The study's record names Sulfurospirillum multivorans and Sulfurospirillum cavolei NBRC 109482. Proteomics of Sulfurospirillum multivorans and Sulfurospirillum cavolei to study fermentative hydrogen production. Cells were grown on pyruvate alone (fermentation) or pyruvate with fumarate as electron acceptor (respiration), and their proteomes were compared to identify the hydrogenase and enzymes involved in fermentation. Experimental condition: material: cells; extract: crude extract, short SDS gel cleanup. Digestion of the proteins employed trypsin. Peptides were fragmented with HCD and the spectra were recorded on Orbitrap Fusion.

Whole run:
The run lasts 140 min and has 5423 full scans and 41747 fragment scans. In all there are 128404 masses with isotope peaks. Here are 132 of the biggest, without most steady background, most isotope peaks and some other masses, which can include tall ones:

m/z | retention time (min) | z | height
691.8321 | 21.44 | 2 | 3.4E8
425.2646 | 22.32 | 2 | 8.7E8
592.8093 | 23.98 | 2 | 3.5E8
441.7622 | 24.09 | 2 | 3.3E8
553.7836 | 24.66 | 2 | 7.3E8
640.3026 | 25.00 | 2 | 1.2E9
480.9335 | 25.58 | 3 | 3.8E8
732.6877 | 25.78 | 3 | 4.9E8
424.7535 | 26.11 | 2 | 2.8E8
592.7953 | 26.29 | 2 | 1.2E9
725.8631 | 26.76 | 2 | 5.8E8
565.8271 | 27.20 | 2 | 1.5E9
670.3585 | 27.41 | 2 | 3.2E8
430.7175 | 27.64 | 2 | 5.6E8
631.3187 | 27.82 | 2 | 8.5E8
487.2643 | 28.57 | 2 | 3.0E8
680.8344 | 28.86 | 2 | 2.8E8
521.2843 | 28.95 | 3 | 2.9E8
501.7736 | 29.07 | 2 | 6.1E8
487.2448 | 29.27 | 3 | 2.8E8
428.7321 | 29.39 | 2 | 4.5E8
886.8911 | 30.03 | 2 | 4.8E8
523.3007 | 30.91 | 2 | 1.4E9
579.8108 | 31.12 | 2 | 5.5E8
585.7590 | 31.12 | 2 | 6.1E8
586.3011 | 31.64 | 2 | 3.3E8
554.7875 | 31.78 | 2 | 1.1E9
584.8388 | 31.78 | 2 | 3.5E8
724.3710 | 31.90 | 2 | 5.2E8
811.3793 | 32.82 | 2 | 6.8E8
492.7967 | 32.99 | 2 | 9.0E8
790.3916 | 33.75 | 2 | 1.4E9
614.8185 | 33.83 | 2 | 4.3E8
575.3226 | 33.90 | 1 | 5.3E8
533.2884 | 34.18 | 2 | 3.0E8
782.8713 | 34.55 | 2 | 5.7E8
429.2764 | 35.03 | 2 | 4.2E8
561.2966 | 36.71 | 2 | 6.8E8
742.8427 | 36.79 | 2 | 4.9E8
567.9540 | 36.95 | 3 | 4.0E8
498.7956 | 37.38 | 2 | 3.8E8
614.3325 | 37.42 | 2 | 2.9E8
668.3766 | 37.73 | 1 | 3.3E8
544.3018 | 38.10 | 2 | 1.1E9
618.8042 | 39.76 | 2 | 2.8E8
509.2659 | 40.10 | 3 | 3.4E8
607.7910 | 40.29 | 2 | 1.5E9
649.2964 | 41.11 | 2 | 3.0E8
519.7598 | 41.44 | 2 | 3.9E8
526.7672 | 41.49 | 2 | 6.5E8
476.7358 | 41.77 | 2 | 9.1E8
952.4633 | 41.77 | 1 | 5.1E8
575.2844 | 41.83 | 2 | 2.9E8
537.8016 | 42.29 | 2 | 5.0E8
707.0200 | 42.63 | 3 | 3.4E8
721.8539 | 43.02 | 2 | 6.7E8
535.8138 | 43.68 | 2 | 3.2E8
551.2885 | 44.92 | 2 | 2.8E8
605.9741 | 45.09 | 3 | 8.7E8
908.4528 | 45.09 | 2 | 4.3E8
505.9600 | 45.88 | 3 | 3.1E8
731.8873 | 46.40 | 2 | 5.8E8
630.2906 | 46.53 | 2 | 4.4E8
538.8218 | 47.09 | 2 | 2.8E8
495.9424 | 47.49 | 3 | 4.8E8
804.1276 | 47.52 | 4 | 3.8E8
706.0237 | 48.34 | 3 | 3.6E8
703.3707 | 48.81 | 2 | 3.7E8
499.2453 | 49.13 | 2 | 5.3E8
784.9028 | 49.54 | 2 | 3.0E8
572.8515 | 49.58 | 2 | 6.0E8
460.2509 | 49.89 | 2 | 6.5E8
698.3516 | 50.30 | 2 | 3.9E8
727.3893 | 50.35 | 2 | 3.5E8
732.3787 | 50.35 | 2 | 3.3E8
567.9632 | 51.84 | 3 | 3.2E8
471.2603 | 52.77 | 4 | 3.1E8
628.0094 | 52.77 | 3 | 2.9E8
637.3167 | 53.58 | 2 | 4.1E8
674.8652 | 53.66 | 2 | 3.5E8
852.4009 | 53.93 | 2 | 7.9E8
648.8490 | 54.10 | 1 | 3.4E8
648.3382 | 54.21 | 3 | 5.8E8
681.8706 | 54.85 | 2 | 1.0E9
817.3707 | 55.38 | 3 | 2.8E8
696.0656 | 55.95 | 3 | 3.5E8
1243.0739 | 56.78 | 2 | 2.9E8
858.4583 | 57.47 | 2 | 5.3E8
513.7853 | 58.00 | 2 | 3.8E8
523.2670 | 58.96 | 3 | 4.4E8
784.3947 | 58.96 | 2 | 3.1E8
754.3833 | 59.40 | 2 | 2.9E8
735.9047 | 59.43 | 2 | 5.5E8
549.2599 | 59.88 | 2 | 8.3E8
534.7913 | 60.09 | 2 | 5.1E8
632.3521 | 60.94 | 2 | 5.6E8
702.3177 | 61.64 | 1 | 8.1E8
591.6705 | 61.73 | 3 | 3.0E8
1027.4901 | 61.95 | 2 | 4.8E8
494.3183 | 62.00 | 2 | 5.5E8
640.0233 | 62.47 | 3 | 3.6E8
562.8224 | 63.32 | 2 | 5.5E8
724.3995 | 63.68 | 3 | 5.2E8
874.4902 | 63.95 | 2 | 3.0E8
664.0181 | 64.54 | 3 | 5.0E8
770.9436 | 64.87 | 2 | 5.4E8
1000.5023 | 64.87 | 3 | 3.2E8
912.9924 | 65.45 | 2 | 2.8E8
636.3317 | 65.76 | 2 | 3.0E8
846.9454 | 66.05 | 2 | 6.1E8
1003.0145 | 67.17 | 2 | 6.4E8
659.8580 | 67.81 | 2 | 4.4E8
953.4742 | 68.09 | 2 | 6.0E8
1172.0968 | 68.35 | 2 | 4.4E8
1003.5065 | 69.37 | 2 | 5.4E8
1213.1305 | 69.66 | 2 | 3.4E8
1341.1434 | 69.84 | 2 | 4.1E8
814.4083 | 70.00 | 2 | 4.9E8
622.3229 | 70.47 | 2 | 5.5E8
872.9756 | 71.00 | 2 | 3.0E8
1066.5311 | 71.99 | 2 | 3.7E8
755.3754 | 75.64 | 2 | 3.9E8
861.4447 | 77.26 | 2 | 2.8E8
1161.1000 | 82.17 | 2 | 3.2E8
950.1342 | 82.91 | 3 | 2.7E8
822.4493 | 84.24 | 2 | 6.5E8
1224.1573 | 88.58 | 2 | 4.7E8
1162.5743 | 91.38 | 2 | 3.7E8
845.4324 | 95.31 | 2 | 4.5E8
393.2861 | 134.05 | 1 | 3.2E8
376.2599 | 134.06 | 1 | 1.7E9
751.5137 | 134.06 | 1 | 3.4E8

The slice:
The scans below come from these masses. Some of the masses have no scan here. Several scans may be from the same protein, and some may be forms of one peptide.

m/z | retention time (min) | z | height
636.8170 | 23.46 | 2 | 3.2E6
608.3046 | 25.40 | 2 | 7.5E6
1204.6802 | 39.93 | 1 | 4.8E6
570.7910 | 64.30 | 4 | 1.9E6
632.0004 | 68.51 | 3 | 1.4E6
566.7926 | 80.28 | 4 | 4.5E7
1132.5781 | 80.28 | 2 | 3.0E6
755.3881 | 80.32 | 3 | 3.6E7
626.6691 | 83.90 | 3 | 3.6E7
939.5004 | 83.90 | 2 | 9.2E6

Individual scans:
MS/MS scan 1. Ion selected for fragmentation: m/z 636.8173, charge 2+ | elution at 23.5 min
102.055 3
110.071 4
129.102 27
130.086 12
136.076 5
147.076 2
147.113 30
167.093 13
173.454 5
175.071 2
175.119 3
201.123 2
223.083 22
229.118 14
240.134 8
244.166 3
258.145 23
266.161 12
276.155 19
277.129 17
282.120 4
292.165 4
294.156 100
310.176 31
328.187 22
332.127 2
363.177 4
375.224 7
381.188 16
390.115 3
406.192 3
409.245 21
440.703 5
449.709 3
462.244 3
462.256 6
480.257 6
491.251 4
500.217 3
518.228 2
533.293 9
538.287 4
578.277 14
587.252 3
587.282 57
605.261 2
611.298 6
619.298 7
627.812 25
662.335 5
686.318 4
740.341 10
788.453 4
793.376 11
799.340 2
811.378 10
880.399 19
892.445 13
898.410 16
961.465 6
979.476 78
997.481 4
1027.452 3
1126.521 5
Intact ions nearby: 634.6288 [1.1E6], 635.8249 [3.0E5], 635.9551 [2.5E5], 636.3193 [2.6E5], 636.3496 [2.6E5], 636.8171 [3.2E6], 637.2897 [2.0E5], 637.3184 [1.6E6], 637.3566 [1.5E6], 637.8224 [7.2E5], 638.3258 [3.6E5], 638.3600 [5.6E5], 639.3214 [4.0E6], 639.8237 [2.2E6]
Best candidate: VH[+57.0215]SVMEASVEK
Assignment confidence: 90%
Competing matches: none
Source protein: Pyruvate-ferredoxin/flavodoxin oxidoreductase (por, A0AA86AQI5)
Ion assignments:
102.055 3 immonium E
110.071 4 immonium H
129.102 27 y1-H2O
130.086 12 y1-NH3
136.076 5 n/a
147.076 2 n/a
147.113 30 y1
167.093 13 n/a
173.454 5 n/a
175.071 2 n/a
175.119 3 n/a
201.123 2 int VE-CO
223.083 22 n/a
229.118 14 int VE
240.134 8 n/a
244.166 3 n/a
258.145 23 y2-H2O
266.161 12 a2
276.155 19 y2
277.129 17 n/a
282.120 4 int H[+57.0215]S
292.165 4 n/a
294.156 100 b2
310.176 31 n/a
328.187 22 n/a
332.127 2 int MEA
363.177 4 b3-H2O
375.224 7 y3
381.188 16 b3
390.115 3 n/a
406.192 3 b7^2
409.245 21 n/a
440.703 5 b8-H2O^2
449.709 3 b8^2
462.244 3 b4-H2O
462.256 6 y4
480.257 6 b4
491.251 4 n/a
500.217 3 n/a
518.228 2 n/a
533.293 9 y5
538.287 4 n/a
578.277 14 y10-H2O^2
587.252 3 n/a
587.282 57 y10^2
605.261 2 n/a
611.298 6 b5
619.298 7 n/a
627.812 25 precursor-H2O^2
662.335 5 y6
686.318 4 n/a
740.341 10 b6
788.453 4 n/a
793.376 11 y7
799.340 2 n/a
811.378 10 b7
880.399 19 b8-H2O
892.445 13 y8
898.410 16 b8
961.465 6 y9-H2O
979.476 78 y9
997.481 4 b9
1027.452 3 n/a
1126.521 5 b10

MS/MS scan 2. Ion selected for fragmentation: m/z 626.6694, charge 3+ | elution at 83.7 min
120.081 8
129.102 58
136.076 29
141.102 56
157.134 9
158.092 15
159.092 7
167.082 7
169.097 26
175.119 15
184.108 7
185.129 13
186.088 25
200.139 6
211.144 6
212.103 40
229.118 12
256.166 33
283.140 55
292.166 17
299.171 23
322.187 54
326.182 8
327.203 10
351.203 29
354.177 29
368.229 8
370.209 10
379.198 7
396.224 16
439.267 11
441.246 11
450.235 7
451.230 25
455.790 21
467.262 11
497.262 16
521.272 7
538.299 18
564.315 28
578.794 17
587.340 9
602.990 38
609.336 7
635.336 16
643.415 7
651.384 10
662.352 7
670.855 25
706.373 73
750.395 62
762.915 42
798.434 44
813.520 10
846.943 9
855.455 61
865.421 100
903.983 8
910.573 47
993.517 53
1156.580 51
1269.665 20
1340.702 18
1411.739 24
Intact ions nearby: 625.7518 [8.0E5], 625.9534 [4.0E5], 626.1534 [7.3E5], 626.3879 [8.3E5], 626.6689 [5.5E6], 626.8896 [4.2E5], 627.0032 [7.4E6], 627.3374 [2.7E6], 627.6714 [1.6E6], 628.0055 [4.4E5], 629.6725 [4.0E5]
Best candidate: APNAIAALYKDWLEFR
Assignment confidence: 50%
Competing matches: APNAIAALYKDWIEFR - 50%
Source protein: Pyruvate-ferredoxin/flavodoxin oxidoreductase (por, A0AA86AQI5)
Ion assignments under the best match:
120.081 8 immonium F
129.102 58 n/a
136.076 29 immonium Y
141.102 56 a2
157.134 9 int AI-CO
158.092 15 y1-NH3
159.092 7 immonium W
167.082 7 n/a
169.097 26 b2
175.119 15 y1
184.108 7 int PN-CO
185.129 13 int AI
186.088 25 int NA
200.139 6 n/a
211.144 6 n/a
212.103 40 int PN
229.118 12 n/a
256.166 33 int AIA
283.140 55 b3
292.166 17 int YK
299.171 23 int NAI
322.187 54 y2
326.182 8 a4
327.203 10 int AIAA
351.203 29 n/a
354.177 29 b4
368.229 8 n/a
370.209 10 int NAIA
379.198 7 n/a
396.224 16 int PNAI
439.267 11 a5
441.246 11 n/a
450.235 7 b5-NH3
451.230 25 y3
455.790 21 n/a
467.262 11 b5
497.262 16 y7^2
521.272 7 b6-NH3
538.299 18 b6
564.315 28 y4
578.794 17 y8^2
587.340 9 n/a
602.990 38 y15^3
609.336 7 b7
635.336 16 y9^2
643.415 7 n/a
651.384 10 n/a
662.352 7 n/a
670.855 25 y10^2
706.373 73 y11^2
750.395 62 y5
762.915 42 y12^2
798.434 44 y13^2
813.520 10 n/a
846.943 9 y14-NH3^2
855.455 61 y14^2
865.421 100 y6
903.983 8 y15^2
910.573 47 n/a
993.517 53 y7
1156.580 51 y8
1269.665 20 y9
1340.702 18 y10
1411.739 24 y11

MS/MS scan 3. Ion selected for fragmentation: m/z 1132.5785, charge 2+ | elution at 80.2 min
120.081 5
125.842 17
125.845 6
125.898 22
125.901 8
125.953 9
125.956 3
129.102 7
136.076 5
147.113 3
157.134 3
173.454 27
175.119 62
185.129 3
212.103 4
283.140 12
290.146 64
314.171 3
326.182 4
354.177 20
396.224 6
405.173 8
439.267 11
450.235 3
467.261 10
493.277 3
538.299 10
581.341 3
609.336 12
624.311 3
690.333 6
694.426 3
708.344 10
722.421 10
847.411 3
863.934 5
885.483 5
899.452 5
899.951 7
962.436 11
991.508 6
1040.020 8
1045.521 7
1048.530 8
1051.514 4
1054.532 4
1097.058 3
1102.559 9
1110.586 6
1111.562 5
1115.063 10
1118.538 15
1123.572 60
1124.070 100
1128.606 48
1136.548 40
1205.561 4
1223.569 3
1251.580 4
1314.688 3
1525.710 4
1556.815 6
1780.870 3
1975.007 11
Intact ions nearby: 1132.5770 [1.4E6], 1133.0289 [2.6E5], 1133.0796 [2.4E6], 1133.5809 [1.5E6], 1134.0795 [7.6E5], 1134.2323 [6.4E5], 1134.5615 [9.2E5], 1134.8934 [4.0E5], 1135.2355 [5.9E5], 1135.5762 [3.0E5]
Best candidate: APNAIAALYKDWIEFRDDR
Assignment confidence: 99%
Competing matches: none
Source protein: Pyruvate-ferredoxin/flavodoxin oxidoreductase (por, A0AA86AQI5)
Ion assignments:
120.081 5 immonium F
125.842 17 n/a
125.845 6 n/a
125.898 22 n/a
125.901 8 n/a
125.953 9 n/a
125.956 3 n/a
129.102 7 n/a
136.076 5 immonium Y
147.113 3 n/a
157.134 3 int AI-CO
173.454 27 n/a
175.119 62 y1
185.129 3 int AI
212.103 4 int PN
283.140 12 b3
290.146 64 y2
314.171 3 n/a
326.182 4 a4
354.177 20 b4
396.224 6 int PNAI
405.173 8 y3
439.267 11 a5
450.235 3 b5-NH3
467.261 10 b5
493.277 3 n/a
538.299 10 b6
581.341 3 a7
609.336 12 b7
624.311 3 n/a
690.333 6 y10^2
694.426 3 a8
708.344 10 y5
722.421 10 b8
847.411 3 n/a
863.934 5 y13^2
885.483 5 b9
899.452 5 y14^2
899.951 7 y14^2 13C
962.436 11 n/a
991.508 6 y16^2
1040.020 8 y17-NH3^2
1045.521 7 b18^2
1048.530 8 y17^2
1051.514 4 n/a
1054.532 4 n/a
1097.058 3 y18^2
1102.559 9 n/a
1110.586 6 b11-H2O
1111.562 5 n/a
1115.063 10 n/a
1118.538 15 y8-H2O
1123.572 60 precursor-H2O^2
1124.070 100 precursor-NH3^2
1128.606 48 b11
1136.548 40 y8
1205.561 4 n/a
1223.569 3 n/a
1251.580 4 y9
1314.688 3 b12
1525.710 4 y11-NH3
1556.815 6 b14
1780.870 3 y14-NH3
1975.007 11 b17

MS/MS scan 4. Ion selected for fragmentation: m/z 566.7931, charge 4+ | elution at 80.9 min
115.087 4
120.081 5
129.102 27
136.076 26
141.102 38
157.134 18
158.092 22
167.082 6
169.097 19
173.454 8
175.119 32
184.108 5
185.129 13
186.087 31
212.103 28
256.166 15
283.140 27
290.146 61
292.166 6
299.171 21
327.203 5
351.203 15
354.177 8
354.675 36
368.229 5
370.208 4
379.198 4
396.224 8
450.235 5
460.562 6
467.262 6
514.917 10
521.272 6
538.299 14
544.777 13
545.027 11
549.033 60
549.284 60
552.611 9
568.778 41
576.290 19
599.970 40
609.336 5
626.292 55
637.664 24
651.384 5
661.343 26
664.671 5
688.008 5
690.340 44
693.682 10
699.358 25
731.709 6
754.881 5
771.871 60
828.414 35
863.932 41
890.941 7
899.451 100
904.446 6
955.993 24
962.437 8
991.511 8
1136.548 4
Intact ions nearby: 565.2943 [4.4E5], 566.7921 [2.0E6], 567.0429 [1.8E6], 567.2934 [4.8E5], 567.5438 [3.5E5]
The same neutral mass as scan 3, at another charge. Shared peaks include scan 3's b7, y1, y2, y8, y10^2, y13^2, y14^2 and y16^2.
Best candidate: APNAIAALYKDWIEFRDDR
Assignment confidence: 99%
Competing matches: none
Source protein: Pyruvate-ferredoxin/flavodoxin oxidoreductase (por, A0AA86AQI5)
Ion assignments:
115.087 4 n/a
120.081 5 immonium F
129.102 27 n/a
136.076 26 immonium Y
141.102 38 a2
157.134 18 int AI-CO
158.092 22 y1-NH3
167.082 6 n/a
169.097 19 b2
173.454 8 n/a
175.119 32 y1
184.108 5 int PN-CO
185.129 13 int AI
186.087 31 int NA
212.103 28 int PN
256.166 15 int AIA
283.140 27 b3
290.146 61 y2
292.166 6 int YK
299.171 21 int NAI
327.203 5 int AIAA
351.203 15 n/a
354.177 8 b4
354.675 36 y5^2
368.229 5 n/a
370.208 4 int NAIA
379.198 4 n/a
396.224 8 int PNAI
450.235 5 b5-NH3
460.562 6 y10^3
467.262 6 b5
514.917 10 y11^3
521.272 6 b6-NH3
538.299 14 b6
544.777 13 n/a
545.027 11 n/a
549.033 60 y18^4
549.284 60 y18^4 13C
552.611 9 y12^3
568.778 41 y8^2
576.290 19 y13^3
599.970 40 y14^3
609.336 5 b7
626.292 55 y9^2
637.664 24 y15^3
651.384 5 n/a
661.343 26 y16^3
664.671 5 n/a
688.008 5 n/a
690.340 44 y10^2
693.682 10 n/a
699.358 25 y17^3
731.709 6 y18^3
754.881 5 n/a
771.871 60 y11^2
828.414 35 y12^2
863.932 41 y13^2
890.941 7 y14-NH3^2
899.451 100 y14^2
904.446 6 n/a
955.993 24 y15^2
962.437 8 n/a
991.511 8 y16^2
1136.548 4 y8

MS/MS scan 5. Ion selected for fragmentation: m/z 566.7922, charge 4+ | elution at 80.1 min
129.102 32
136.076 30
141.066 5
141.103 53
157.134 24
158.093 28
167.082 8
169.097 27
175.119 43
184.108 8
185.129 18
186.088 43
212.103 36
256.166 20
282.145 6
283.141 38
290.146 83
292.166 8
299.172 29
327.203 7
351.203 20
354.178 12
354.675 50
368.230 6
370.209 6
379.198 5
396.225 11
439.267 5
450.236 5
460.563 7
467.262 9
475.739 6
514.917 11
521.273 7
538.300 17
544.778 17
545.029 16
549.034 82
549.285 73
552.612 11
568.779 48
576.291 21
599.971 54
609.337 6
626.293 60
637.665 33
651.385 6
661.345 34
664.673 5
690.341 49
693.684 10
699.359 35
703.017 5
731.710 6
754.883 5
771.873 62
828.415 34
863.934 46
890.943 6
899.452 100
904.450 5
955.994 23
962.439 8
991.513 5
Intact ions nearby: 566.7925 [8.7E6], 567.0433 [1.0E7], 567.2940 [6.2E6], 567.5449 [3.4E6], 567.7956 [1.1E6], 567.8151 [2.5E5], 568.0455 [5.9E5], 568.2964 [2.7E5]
The same neutral mass as scan 3, in a different charge state and at about the same time. Recurring here: that scan's b6, b7, y1, y2, y10^2, y13^2, y14^2 and y16^2.
Best candidate: APNAIAALYKDWIEFRDDR
Assignment confidence: 99%
Competing matches: none
Source protein: Pyruvate-ferredoxin/flavodoxin oxidoreductase (por, A0AA86AQI5)
Ion assignments:
129.102 32 n/a
136.076 30 immonium Y
141.066 5 n/a
141.103 53 a2
157.134 24 int AI-CO
158.093 28 y1-NH3
167.082 8 n/a
169.097 27 b2
175.119 43 y1
184.108 8 int PN-CO
185.129 18 int AI
186.088 43 int NA
212.103 36 int PN
256.166 20 int AIA
282.145 6 n/a
283.141 38 b3
290.146 83 y2
292.166 8 int YK
299.172 29 int NAI
327.203 7 int AIAA
351.203 20 n/a
354.178 12 b4
354.675 50 y5^2
368.230 6 n/a
370.209 6 int NAIA
379.198 5 n/a
396.225 11 int PNAI
439.267 5 a5
450.236 5 b5-NH3
460.563 7 y10^3
467.262 9 b5
475.739 6 y7^2
514.917 11 y11^3
521.273 7 b6-NH3
538.300 17 b6
544.778 17 n/a
545.029 16 n/a
549.034 82 y18^4
549.285 73 y18^4 13C
552.612 11 y12^3
568.779 48 y8^2
576.291 21 y13^3
599.971 54 y14^3
609.337 6 b7
626.293 60 y9^2
637.665 33 y15^3
651.385 6 n/a
661.345 34 y16^3
664.673 5 n/a
690.341 49 y10^2
693.684 10 n/a
699.359 35 y17^3
703.017 5 n/a
731.710 6 y18^3
754.883 5 n/a
771.873 62 y11^2
828.415 34 y12^2
863.934 46 y13^2
890.943 6 y14-NH3^2
899.452 100 y14^2
904.450 5 n/a
955.994 23 y15^2
962.439 8 n/a
991.513 5 y16^2

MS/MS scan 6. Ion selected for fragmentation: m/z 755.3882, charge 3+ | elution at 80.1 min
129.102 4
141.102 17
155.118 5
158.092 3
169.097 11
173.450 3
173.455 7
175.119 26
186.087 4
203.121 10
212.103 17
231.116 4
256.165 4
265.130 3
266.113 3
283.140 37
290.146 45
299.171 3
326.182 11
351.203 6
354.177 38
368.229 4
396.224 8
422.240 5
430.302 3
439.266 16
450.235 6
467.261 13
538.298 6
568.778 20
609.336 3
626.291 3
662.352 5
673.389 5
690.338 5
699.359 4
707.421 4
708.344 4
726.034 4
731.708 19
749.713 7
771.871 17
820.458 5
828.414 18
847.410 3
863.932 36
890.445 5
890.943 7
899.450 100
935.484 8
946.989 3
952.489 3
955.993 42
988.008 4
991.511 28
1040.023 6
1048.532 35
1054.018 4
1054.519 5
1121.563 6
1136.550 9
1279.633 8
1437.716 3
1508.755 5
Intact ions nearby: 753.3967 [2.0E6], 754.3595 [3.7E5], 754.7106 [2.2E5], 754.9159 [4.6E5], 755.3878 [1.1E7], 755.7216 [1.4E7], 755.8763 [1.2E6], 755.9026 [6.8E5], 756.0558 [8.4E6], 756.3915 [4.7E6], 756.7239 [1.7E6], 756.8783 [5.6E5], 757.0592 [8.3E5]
Same neutral mass as scan 3, at another charge and at about the same time. The peaks in common include scan 3's y2, y5, y8, y10^2, y13^2, y14^2, y16^2 and y17^2.
Best candidate: APNAIAALYKDWIEFRDDR
Assignment confidence: 99%
Competing matches: none
Source protein: Pyruvate-ferredoxin/flavodoxin oxidoreductase (por, A0AA86AQI5)
Ion assignments:
129.102 4 n/a
141.102 17 a2
155.118 5 n/a
158.092 3 y1-NH3
169.097 11 b2
173.450 3 n/a
173.455 7 n/a
175.119 26 y1
186.087 4 int NA
203.121 10 n/a
212.103 17 int PN
231.116 4 n/a
256.165 4 int AIA
265.130 3 b3-H2O
266.113 3 b3-NH3
283.140 37 b3
290.146 45 y2
299.171 3 int NAI
326.182 11 a4
351.203 6 n/a
354.177 38 b4
368.229 4 n/a
396.224 8 int PNAI
422.240 5 n/a
430.302 3 n/a
439.266 16 a5
450.235 6 b5-NH3
467.261 13 b5
538.298 6 b6
568.778 20 y8^2
609.336 3 b7
626.291 3 y9^2
662.352 5 n/a
673.389 5 n/a
690.338 5 y10^2
699.359 4 y17^3
707.421 4 n/a
708.344 4 y5
726.034 4 n/a
731.708 19 y18^3
749.713 7 precursor-NH3^3
771.871 17 y11^2
820.458 5 n/a
828.414 18 y12^2
847.410 3 n/a
863.932 36 y13^2
890.445 5 y14-H2O^2
890.943 7 y14-NH3^2
899.450 100 y14^2
935.484 8 n/a
946.989 3 y15-H2O^2
952.489 3 n/a
955.993 42 y15^2
988.008 4 b17^2
991.511 28 y16^2
1040.023 6 y17-NH3^2
1048.532 35 y17^2
1054.018 4 n/a
1054.519 5 n/a
1121.563 6 n/a
1136.550 9 y8
1279.633 8 n/a
1437.716 3 n/a
1508.755 5 n/a
Another precursor seems to contribute: VMGTWDFGADLGLK, 2+, precursor 755.37. Ions: b2 231.116 | y4 430.302 | y7 673.389 | y8 820.458 | y9 935.484 | y10 1121.563 | y12 1279.633

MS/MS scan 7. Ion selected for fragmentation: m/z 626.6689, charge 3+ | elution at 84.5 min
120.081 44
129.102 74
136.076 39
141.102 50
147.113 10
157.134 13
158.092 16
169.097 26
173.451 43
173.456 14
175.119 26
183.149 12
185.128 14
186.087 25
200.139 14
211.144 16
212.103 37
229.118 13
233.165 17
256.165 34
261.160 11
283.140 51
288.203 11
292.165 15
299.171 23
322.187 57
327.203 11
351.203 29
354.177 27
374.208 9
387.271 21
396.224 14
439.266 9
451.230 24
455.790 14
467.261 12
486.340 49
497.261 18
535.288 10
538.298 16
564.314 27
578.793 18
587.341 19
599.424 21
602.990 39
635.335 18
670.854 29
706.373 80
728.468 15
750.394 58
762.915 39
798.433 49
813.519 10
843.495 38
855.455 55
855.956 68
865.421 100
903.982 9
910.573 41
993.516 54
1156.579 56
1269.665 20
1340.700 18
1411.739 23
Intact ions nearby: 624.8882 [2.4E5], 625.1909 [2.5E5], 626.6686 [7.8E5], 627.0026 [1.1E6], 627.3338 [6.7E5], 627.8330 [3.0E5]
Best candidate: APNAIAALYKDWLEFR
Assignment confidence: 50%
Competing matches: APNAIAALYKDWIEFR - 50%
Source protein: Pyruvate-ferredoxin/flavodoxin oxidoreductase (por, A0AA86AQI5)
Ion assignments under the best match:
120.081 44 immonium F
129.102 74 n/a
136.076 39 immonium Y
141.102 50 a2
147.113 10 n/a
157.134 13 int AI-CO
158.092 16 y1-NH3
169.097 26 b2
173.451 43 n/a
173.456 14 n/a
175.119 26 y1
183.149 12 n/a
185.128 14 int AI
186.087 25 int NA
200.139 14 n/a
211.144 16 n/a
212.103 37 int PN
229.118 13 n/a
233.165 17 n/a
256.165 34 int AIA
261.160 11 n/a
283.140 51 b3
288.203 11 n/a
292.165 15 int YK
299.171 23 int NAI
322.187 57 y2
327.203 11 int AIAA
351.203 29 n/a
354.177 27 b4
374.208 9 n/a
387.271 21 n/a
396.224 14 int PNAI
439.266 9 a5
451.230 24 y3
455.790 14 n/a
467.261 12 b5
486.340 49 n/a
497.261 18 y7^2
535.288 10 n/a
538.298 16 b6
564.314 27 y4
578.793 18 y8^2
587.341 19 n/a
599.424 21 n/a
602.990 39 y15^3
635.335 18 y9^2
670.854 29 y10^2
706.373 80 y11^2
728.468 15 n/a
750.394 58 y5
762.915 39 y12^2
798.433 49 y13^2
813.519 10 n/a
843.495 38 n/a
855.455 55 y14^2
855.956 68 y14^2 13C
865.421 100 y6
903.982 9 y15^2
910.573 41 n/a
993.516 54 y7
1156.579 56 y8
1269.665 20 y9
1340.700 18 y10
1411.739 23 y11
Another precursor seems to contribute: IFPIYSDSIDEIVVLR, 3+, precursor 627.01. Ions: b2 261.160 | y2 288.203 | y3 387.271 | y4 486.340 | y5 599.424 | y6 728.468 | y7 843.495

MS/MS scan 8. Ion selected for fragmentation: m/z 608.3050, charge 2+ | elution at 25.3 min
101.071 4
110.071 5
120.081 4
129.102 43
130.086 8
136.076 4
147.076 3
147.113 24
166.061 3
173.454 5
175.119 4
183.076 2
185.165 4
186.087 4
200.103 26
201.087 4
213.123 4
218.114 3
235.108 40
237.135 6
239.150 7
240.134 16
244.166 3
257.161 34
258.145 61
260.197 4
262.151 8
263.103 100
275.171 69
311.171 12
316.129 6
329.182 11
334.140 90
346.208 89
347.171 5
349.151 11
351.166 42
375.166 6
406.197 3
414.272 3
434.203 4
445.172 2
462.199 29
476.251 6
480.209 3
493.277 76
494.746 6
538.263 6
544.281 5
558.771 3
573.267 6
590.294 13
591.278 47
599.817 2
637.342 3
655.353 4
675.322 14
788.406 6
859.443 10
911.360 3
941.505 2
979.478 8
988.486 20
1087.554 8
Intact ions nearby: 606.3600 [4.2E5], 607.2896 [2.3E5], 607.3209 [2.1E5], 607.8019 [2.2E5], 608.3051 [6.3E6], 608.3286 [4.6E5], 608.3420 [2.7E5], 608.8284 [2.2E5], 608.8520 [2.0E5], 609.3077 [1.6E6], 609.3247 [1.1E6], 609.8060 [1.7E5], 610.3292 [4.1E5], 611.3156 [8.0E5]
Compared with scan 1, the neutral mass is about 57.02 Da lighter. Shared peaks include that scan's y1 and y9. Moved by the same mass, divided by the ion's charge: scan 1's b2 to 237.135, y10^2 to 558.771.
Best candidate: VHSVMEASVEK
Assignment confidence: 90%
Competing matches: none
Source protein: Pyruvate-ferredoxin/flavodoxin oxidoreductase (por, A0AA86AQI5)
Ion assignments:
101.071 4 n/a
110.071 5 immonium H
120.081 4 n/a
129.102 43 y1-H2O
130.086 8 y1-NH3
136.076 4 n/a
147.076 3 n/a
147.113 24 y1
166.061 3 n/a
173.454 5 n/a
175.119 4 n/a
183.076 2 n/a
185.165 4 n/a
186.087 4 n/a
200.103 26 n/a
201.087 4 n/a
213.123 4 n/a
218.114 3 n/a
235.108 40 n/a
237.135 6 b2
239.150 7 n/a
240.134 16 n/a
244.166 3 n/a
257.161 34 n/a
258.145 61 y2-H2O
260.197 4 n/a
262.151 8 n/a
263.103 100 n/a
275.171 69 n/a
311.171 12 n/a
316.129 6 n/a
329.182 11 n/a
334.140 90 n/a
346.208 89 n/a
347.171 5 n/a
349.151 11 n/a
351.166 42 n/a
375.166 6 n/a
406.197 3 n/a
414.272 3 n/a
434.203 4 n/a
445.172 2 n/a
462.199 29 n/a
476.251 6 n/a
480.209 3 n/a
493.277 76 n/a
494.746 6 n/a
538.263 6 n/a
544.281 5 n/a
558.771 3 y10^2
573.267 6 n/a
590.294 13 n/a
591.278 47 n/a
599.817 2 n/a
637.342 3 n/a
655.353 4 n/a
675.322 14 n/a
788.406 6 n/a
859.443 10 n/a
911.360 3 n/a
941.505 2 n/a
979.478 8 y9
988.486 20 n/a
1087.554 8 n/a
Another precursor seems to contribute: KVEALHFESR, 2+, precursor 608.33. Ions: y1 175.119 | y2 262.151 | y4 538.263 | y5 675.322 | y6 788.406 | y7 859.443 | y8 988.486 | y9 1087.554

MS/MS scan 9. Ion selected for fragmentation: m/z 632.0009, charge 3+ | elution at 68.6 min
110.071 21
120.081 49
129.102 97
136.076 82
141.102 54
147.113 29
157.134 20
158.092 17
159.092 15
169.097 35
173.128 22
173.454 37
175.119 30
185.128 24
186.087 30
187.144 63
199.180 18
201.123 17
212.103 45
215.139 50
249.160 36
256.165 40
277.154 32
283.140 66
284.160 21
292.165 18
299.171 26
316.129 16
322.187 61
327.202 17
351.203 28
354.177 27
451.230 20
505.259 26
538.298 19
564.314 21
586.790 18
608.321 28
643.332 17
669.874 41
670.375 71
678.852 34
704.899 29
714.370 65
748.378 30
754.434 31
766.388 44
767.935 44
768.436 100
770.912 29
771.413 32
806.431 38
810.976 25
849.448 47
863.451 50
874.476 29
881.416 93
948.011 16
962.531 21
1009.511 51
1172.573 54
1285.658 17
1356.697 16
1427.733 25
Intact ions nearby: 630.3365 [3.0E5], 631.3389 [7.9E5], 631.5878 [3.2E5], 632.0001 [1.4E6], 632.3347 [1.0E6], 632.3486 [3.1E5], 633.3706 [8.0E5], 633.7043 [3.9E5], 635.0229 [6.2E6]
Best candidate: APNAIAALYKDW[+15.9949]LEFR
Assignment confidence: 45%
Competing matches: APNAIAALYKDW[+15.9949]IEFR - 45%
Source protein: Pyruvate-ferredoxin/flavodoxin oxidoreductase (por, A0AA86AQI5)
Ion assignments under the best match:
110.071 21 n/a
120.081 49 immonium F
129.102 97 n/a
136.076 82 immonium Y
141.102 54 a2
147.113 29 n/a
157.134 20 int AI-CO
158.092 17 y1-NH3
159.092 15 immonium W
169.097 35 b2
173.128 22 n/a
173.454 37 n/a
175.119 30 y1
185.128 24 int AI
186.087 30 int NA
187.144 63 n/a
199.180 18 n/a
201.123 17 n/a
212.103 45 int PN
215.139 50 n/a
249.160 36 int LY-CO
256.165 40 int AIA
277.154 32 int LY
283.140 66 b3
284.160 21 n/a
292.165 18 int YK
299.171 26 int NAI
316.129 16 n/a
322.187 61 y2
327.202 17 int AIAA
351.203 28 n/a
354.177 27 b4
451.230 20 y3
505.259 26 y7^2
538.298 19 b6
564.314 21 y4
586.790 18 y8^2
608.321 28 y15^3
643.332 17 y9^2
669.874 41 n/a
670.375 71 n/a
678.852 34 y10^2
704.899 29 n/a
714.370 65 y11^2
748.378 30 y5-H2O
754.434 31 n/a
766.388 44 y5
767.935 44 n/a
768.436 100 n/a
770.912 29 y12^2
771.413 32 y12^2 13C
806.431 38 y13^2
810.976 25 n/a
849.448 47 n/a
863.451 50 y14^2
874.476 29 n/a
881.416 93 y6
948.011 16 n/a
962.531 21 n/a
1009.511 51 y7
1172.573 54 y8
1285.658 17 y9
1356.697 16 y10
1427.733 25 y11

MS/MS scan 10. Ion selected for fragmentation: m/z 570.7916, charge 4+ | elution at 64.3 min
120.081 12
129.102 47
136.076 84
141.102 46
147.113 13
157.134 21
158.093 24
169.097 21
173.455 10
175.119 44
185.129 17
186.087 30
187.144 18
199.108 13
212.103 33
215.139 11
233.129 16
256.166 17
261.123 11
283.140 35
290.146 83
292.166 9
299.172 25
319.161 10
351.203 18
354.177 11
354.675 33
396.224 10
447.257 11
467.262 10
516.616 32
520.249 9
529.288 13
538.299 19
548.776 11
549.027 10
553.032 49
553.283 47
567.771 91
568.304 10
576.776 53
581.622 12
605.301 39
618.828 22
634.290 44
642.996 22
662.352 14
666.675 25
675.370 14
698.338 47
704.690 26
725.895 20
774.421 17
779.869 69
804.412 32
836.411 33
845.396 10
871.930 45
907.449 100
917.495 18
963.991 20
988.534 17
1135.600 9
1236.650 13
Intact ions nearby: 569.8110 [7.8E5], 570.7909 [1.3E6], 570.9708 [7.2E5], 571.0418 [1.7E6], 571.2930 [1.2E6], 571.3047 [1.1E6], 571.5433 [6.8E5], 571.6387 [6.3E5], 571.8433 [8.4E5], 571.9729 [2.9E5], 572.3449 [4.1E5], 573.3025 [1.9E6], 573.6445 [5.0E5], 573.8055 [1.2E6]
Compared with scan 4, this peptide measures about 15.99 Da heavier. Shared peaks include scan 4's b2, b3, b4, b5, b6, y1, y2 and y5^2. Moved by the same mass, divided by the ion's charge: scan 4's y8^2 to 576.776, y9^2 to 634.290, y10^2 to 698.338, y11^2 to 779.869, y11^3 to 520.249.
Best candidate: APNAIAALYKDW[+15.9949]IEFRDDR
Assignment confidence: 70%
Competing matches: none
Source protein: Pyruvate-ferredoxin/flavodoxin oxidoreductase (por, A0AA86AQI5), if the peptide is right
Ion assignments:
120.081 12 immonium F
129.102 47 n/a
136.076 84 immonium Y
141.102 46 a2
147.113 13 n/a
157.134 21 int AI-CO
158.093 24 y1-NH3
169.097 21 b2
173.455 10 n/a
175.119 44 y1
185.129 17 int AI
186.087 30 int NA
187.144 18 n/a
199.108 13 n/a
212.103 33 int PN
215.139 11 n/a
233.129 16 n/a
256.166 17 int AIA
261.123 11 n/a
283.140 35 b3
290.146 83 y2
292.166 9 int YK
299.172 25 int NAI
319.161 10 n/a
351.203 18 n/a
354.177 11 b4
354.675 33 y5^2
396.224 10 int PNAI
447.257 11 n/a
467.262 10 b5
516.616 32 n/a
520.249 9 y11^3
529.288 13 n/a
538.299 19 b6
548.776 11 n/a
549.027 10 n/a
553.032 49 y18^4
553.283 47 y18^4 13C
567.771 91 y8-H2O^2
568.304 10 n/a
576.776 53 y8^2
581.622 12 y13^3
605.301 39 y14^3
618.828 22 n/a
634.290 44 y9^2
642.996 22 y15^3
662.352 14 n/a
666.675 25 y16^3
675.370 14 n/a
698.338 47 y10^2
704.690 26 y17^3
725.895 20 n/a
774.421 17 n/a
779.869 69 y11^2
804.412 32 n/a
836.411 33 y12^2
845.396 10 n/a
871.930 45 y13^2
907.449 100 y14^2
917.495 18 n/a
963.991 20 y15^2
988.534 17 n/a
1135.600 9 n/a
1236.650 13 n/a

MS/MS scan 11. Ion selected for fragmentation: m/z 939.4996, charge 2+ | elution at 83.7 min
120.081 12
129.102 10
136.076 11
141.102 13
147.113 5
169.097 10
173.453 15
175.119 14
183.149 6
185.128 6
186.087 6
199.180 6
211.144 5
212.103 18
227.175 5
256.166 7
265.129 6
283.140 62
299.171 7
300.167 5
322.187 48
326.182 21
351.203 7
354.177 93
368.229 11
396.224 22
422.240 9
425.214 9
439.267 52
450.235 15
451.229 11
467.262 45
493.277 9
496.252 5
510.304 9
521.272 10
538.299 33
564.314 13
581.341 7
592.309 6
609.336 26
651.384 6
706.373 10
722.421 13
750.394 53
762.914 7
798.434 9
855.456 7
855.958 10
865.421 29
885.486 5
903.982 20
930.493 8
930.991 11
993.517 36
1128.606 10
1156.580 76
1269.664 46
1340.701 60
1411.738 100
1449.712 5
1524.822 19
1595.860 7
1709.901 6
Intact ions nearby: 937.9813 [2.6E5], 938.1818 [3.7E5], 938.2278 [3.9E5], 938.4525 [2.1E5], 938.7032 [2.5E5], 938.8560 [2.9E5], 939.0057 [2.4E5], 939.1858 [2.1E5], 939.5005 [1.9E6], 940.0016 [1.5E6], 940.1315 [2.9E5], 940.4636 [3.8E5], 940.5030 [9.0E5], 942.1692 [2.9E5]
Best candidate: APNAIAALYKDWLEFR
Assignment confidence: 50%
Competing matches: APNAIAALYKDWIEFR - 50%
Source protein: Pyruvate-ferredoxin/flavodoxin oxidoreductase (por, A0AA86AQI5)
Ion assignments under the best match:
120.081 12 immonium F
129.102 10 n/a
136.076 11 immonium Y
141.102 13 a2
147.113 5 n/a
169.097 10 b2
173.453 15 n/a
175.119 14 y1
183.149 6 n/a
185.128 6 int AI
186.087 6 int NA
199.180 6 n/a
211.144 5 n/a
212.103 18 int PN
227.175 5 n/a
256.166 7 int AIA
265.129 6 b3-H2O
283.140 62 b3
299.171 7 int NAI
300.167 5 n/a
322.187 48 y2
326.182 21 a4
351.203 7 n/a
354.177 93 b4
368.229 11 n/a
396.224 22 int PNAI
422.240 9 n/a
425.214 9 n/a
439.267 52 a5
450.235 15 b5-NH3
451.229 11 y3
467.262 45 b5
493.277 9 n/a
496.252 5 n/a
510.304 9 a6
521.272 10 b6-NH3
538.299 33 b6
564.314 13 y4
581.341 7 a7
592.309 6 b7-NH3
609.336 26 b7
651.384 6 n/a
706.373 10 y11^2
722.421 13 b8
750.394 53 y5
762.914 7 y12^2
798.434 9 y13^2
855.456 7 y14^2
855.958 10 y14^2 13C
865.421 29 y6
885.486 5 b9
903.982 20 y15^2
930.493 8 precursor-H2O^2
930.991 11 precursor-NH3^2
993.517 36 y7
1128.606 10 b11
1156.580 76 y8
1269.664 46 y9
1340.701 60 y10
1411.738 100 y11
1449.712 5 n/a
1524.822 19 y12
1595.860 7 y13
1709.901 6 y14

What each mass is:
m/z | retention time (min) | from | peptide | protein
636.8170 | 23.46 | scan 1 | VH[+57.0215]SVMEASVEK | por
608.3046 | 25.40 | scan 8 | VHSVMEASVEK | por
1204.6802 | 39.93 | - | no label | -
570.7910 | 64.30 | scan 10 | APNAIAALYKDW[+15.9949]IEFRDDR (uncertain) | por, if the peptide is right
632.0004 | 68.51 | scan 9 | APNAIAALYKDW[+15.9949]LEFR (I or L uncertain) | por
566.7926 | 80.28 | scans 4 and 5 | APNAIAALYKDWIEFRDDR | por
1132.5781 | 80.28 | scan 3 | APNAIAALYKDWIEFRDDR | por
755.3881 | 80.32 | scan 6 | APNAIAALYKDWIEFRDDR | por
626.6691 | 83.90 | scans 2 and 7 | APNAIAALYKDWLEFR (I or L uncertain) | por
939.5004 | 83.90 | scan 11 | APNAIAALYKDWLEFR (I or L uncertain) | por

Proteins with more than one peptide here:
- Scans 1, 2, 3, 4, 5, 6, 7, 8, 9 and 11: 3 peptides of Pyruvate-ferredoxin/flavodoxin oxidoreductase (por, A0AA86AQI5). These scans cover residues 898-927 of its 1187 residues. Scan 10 may belong here too.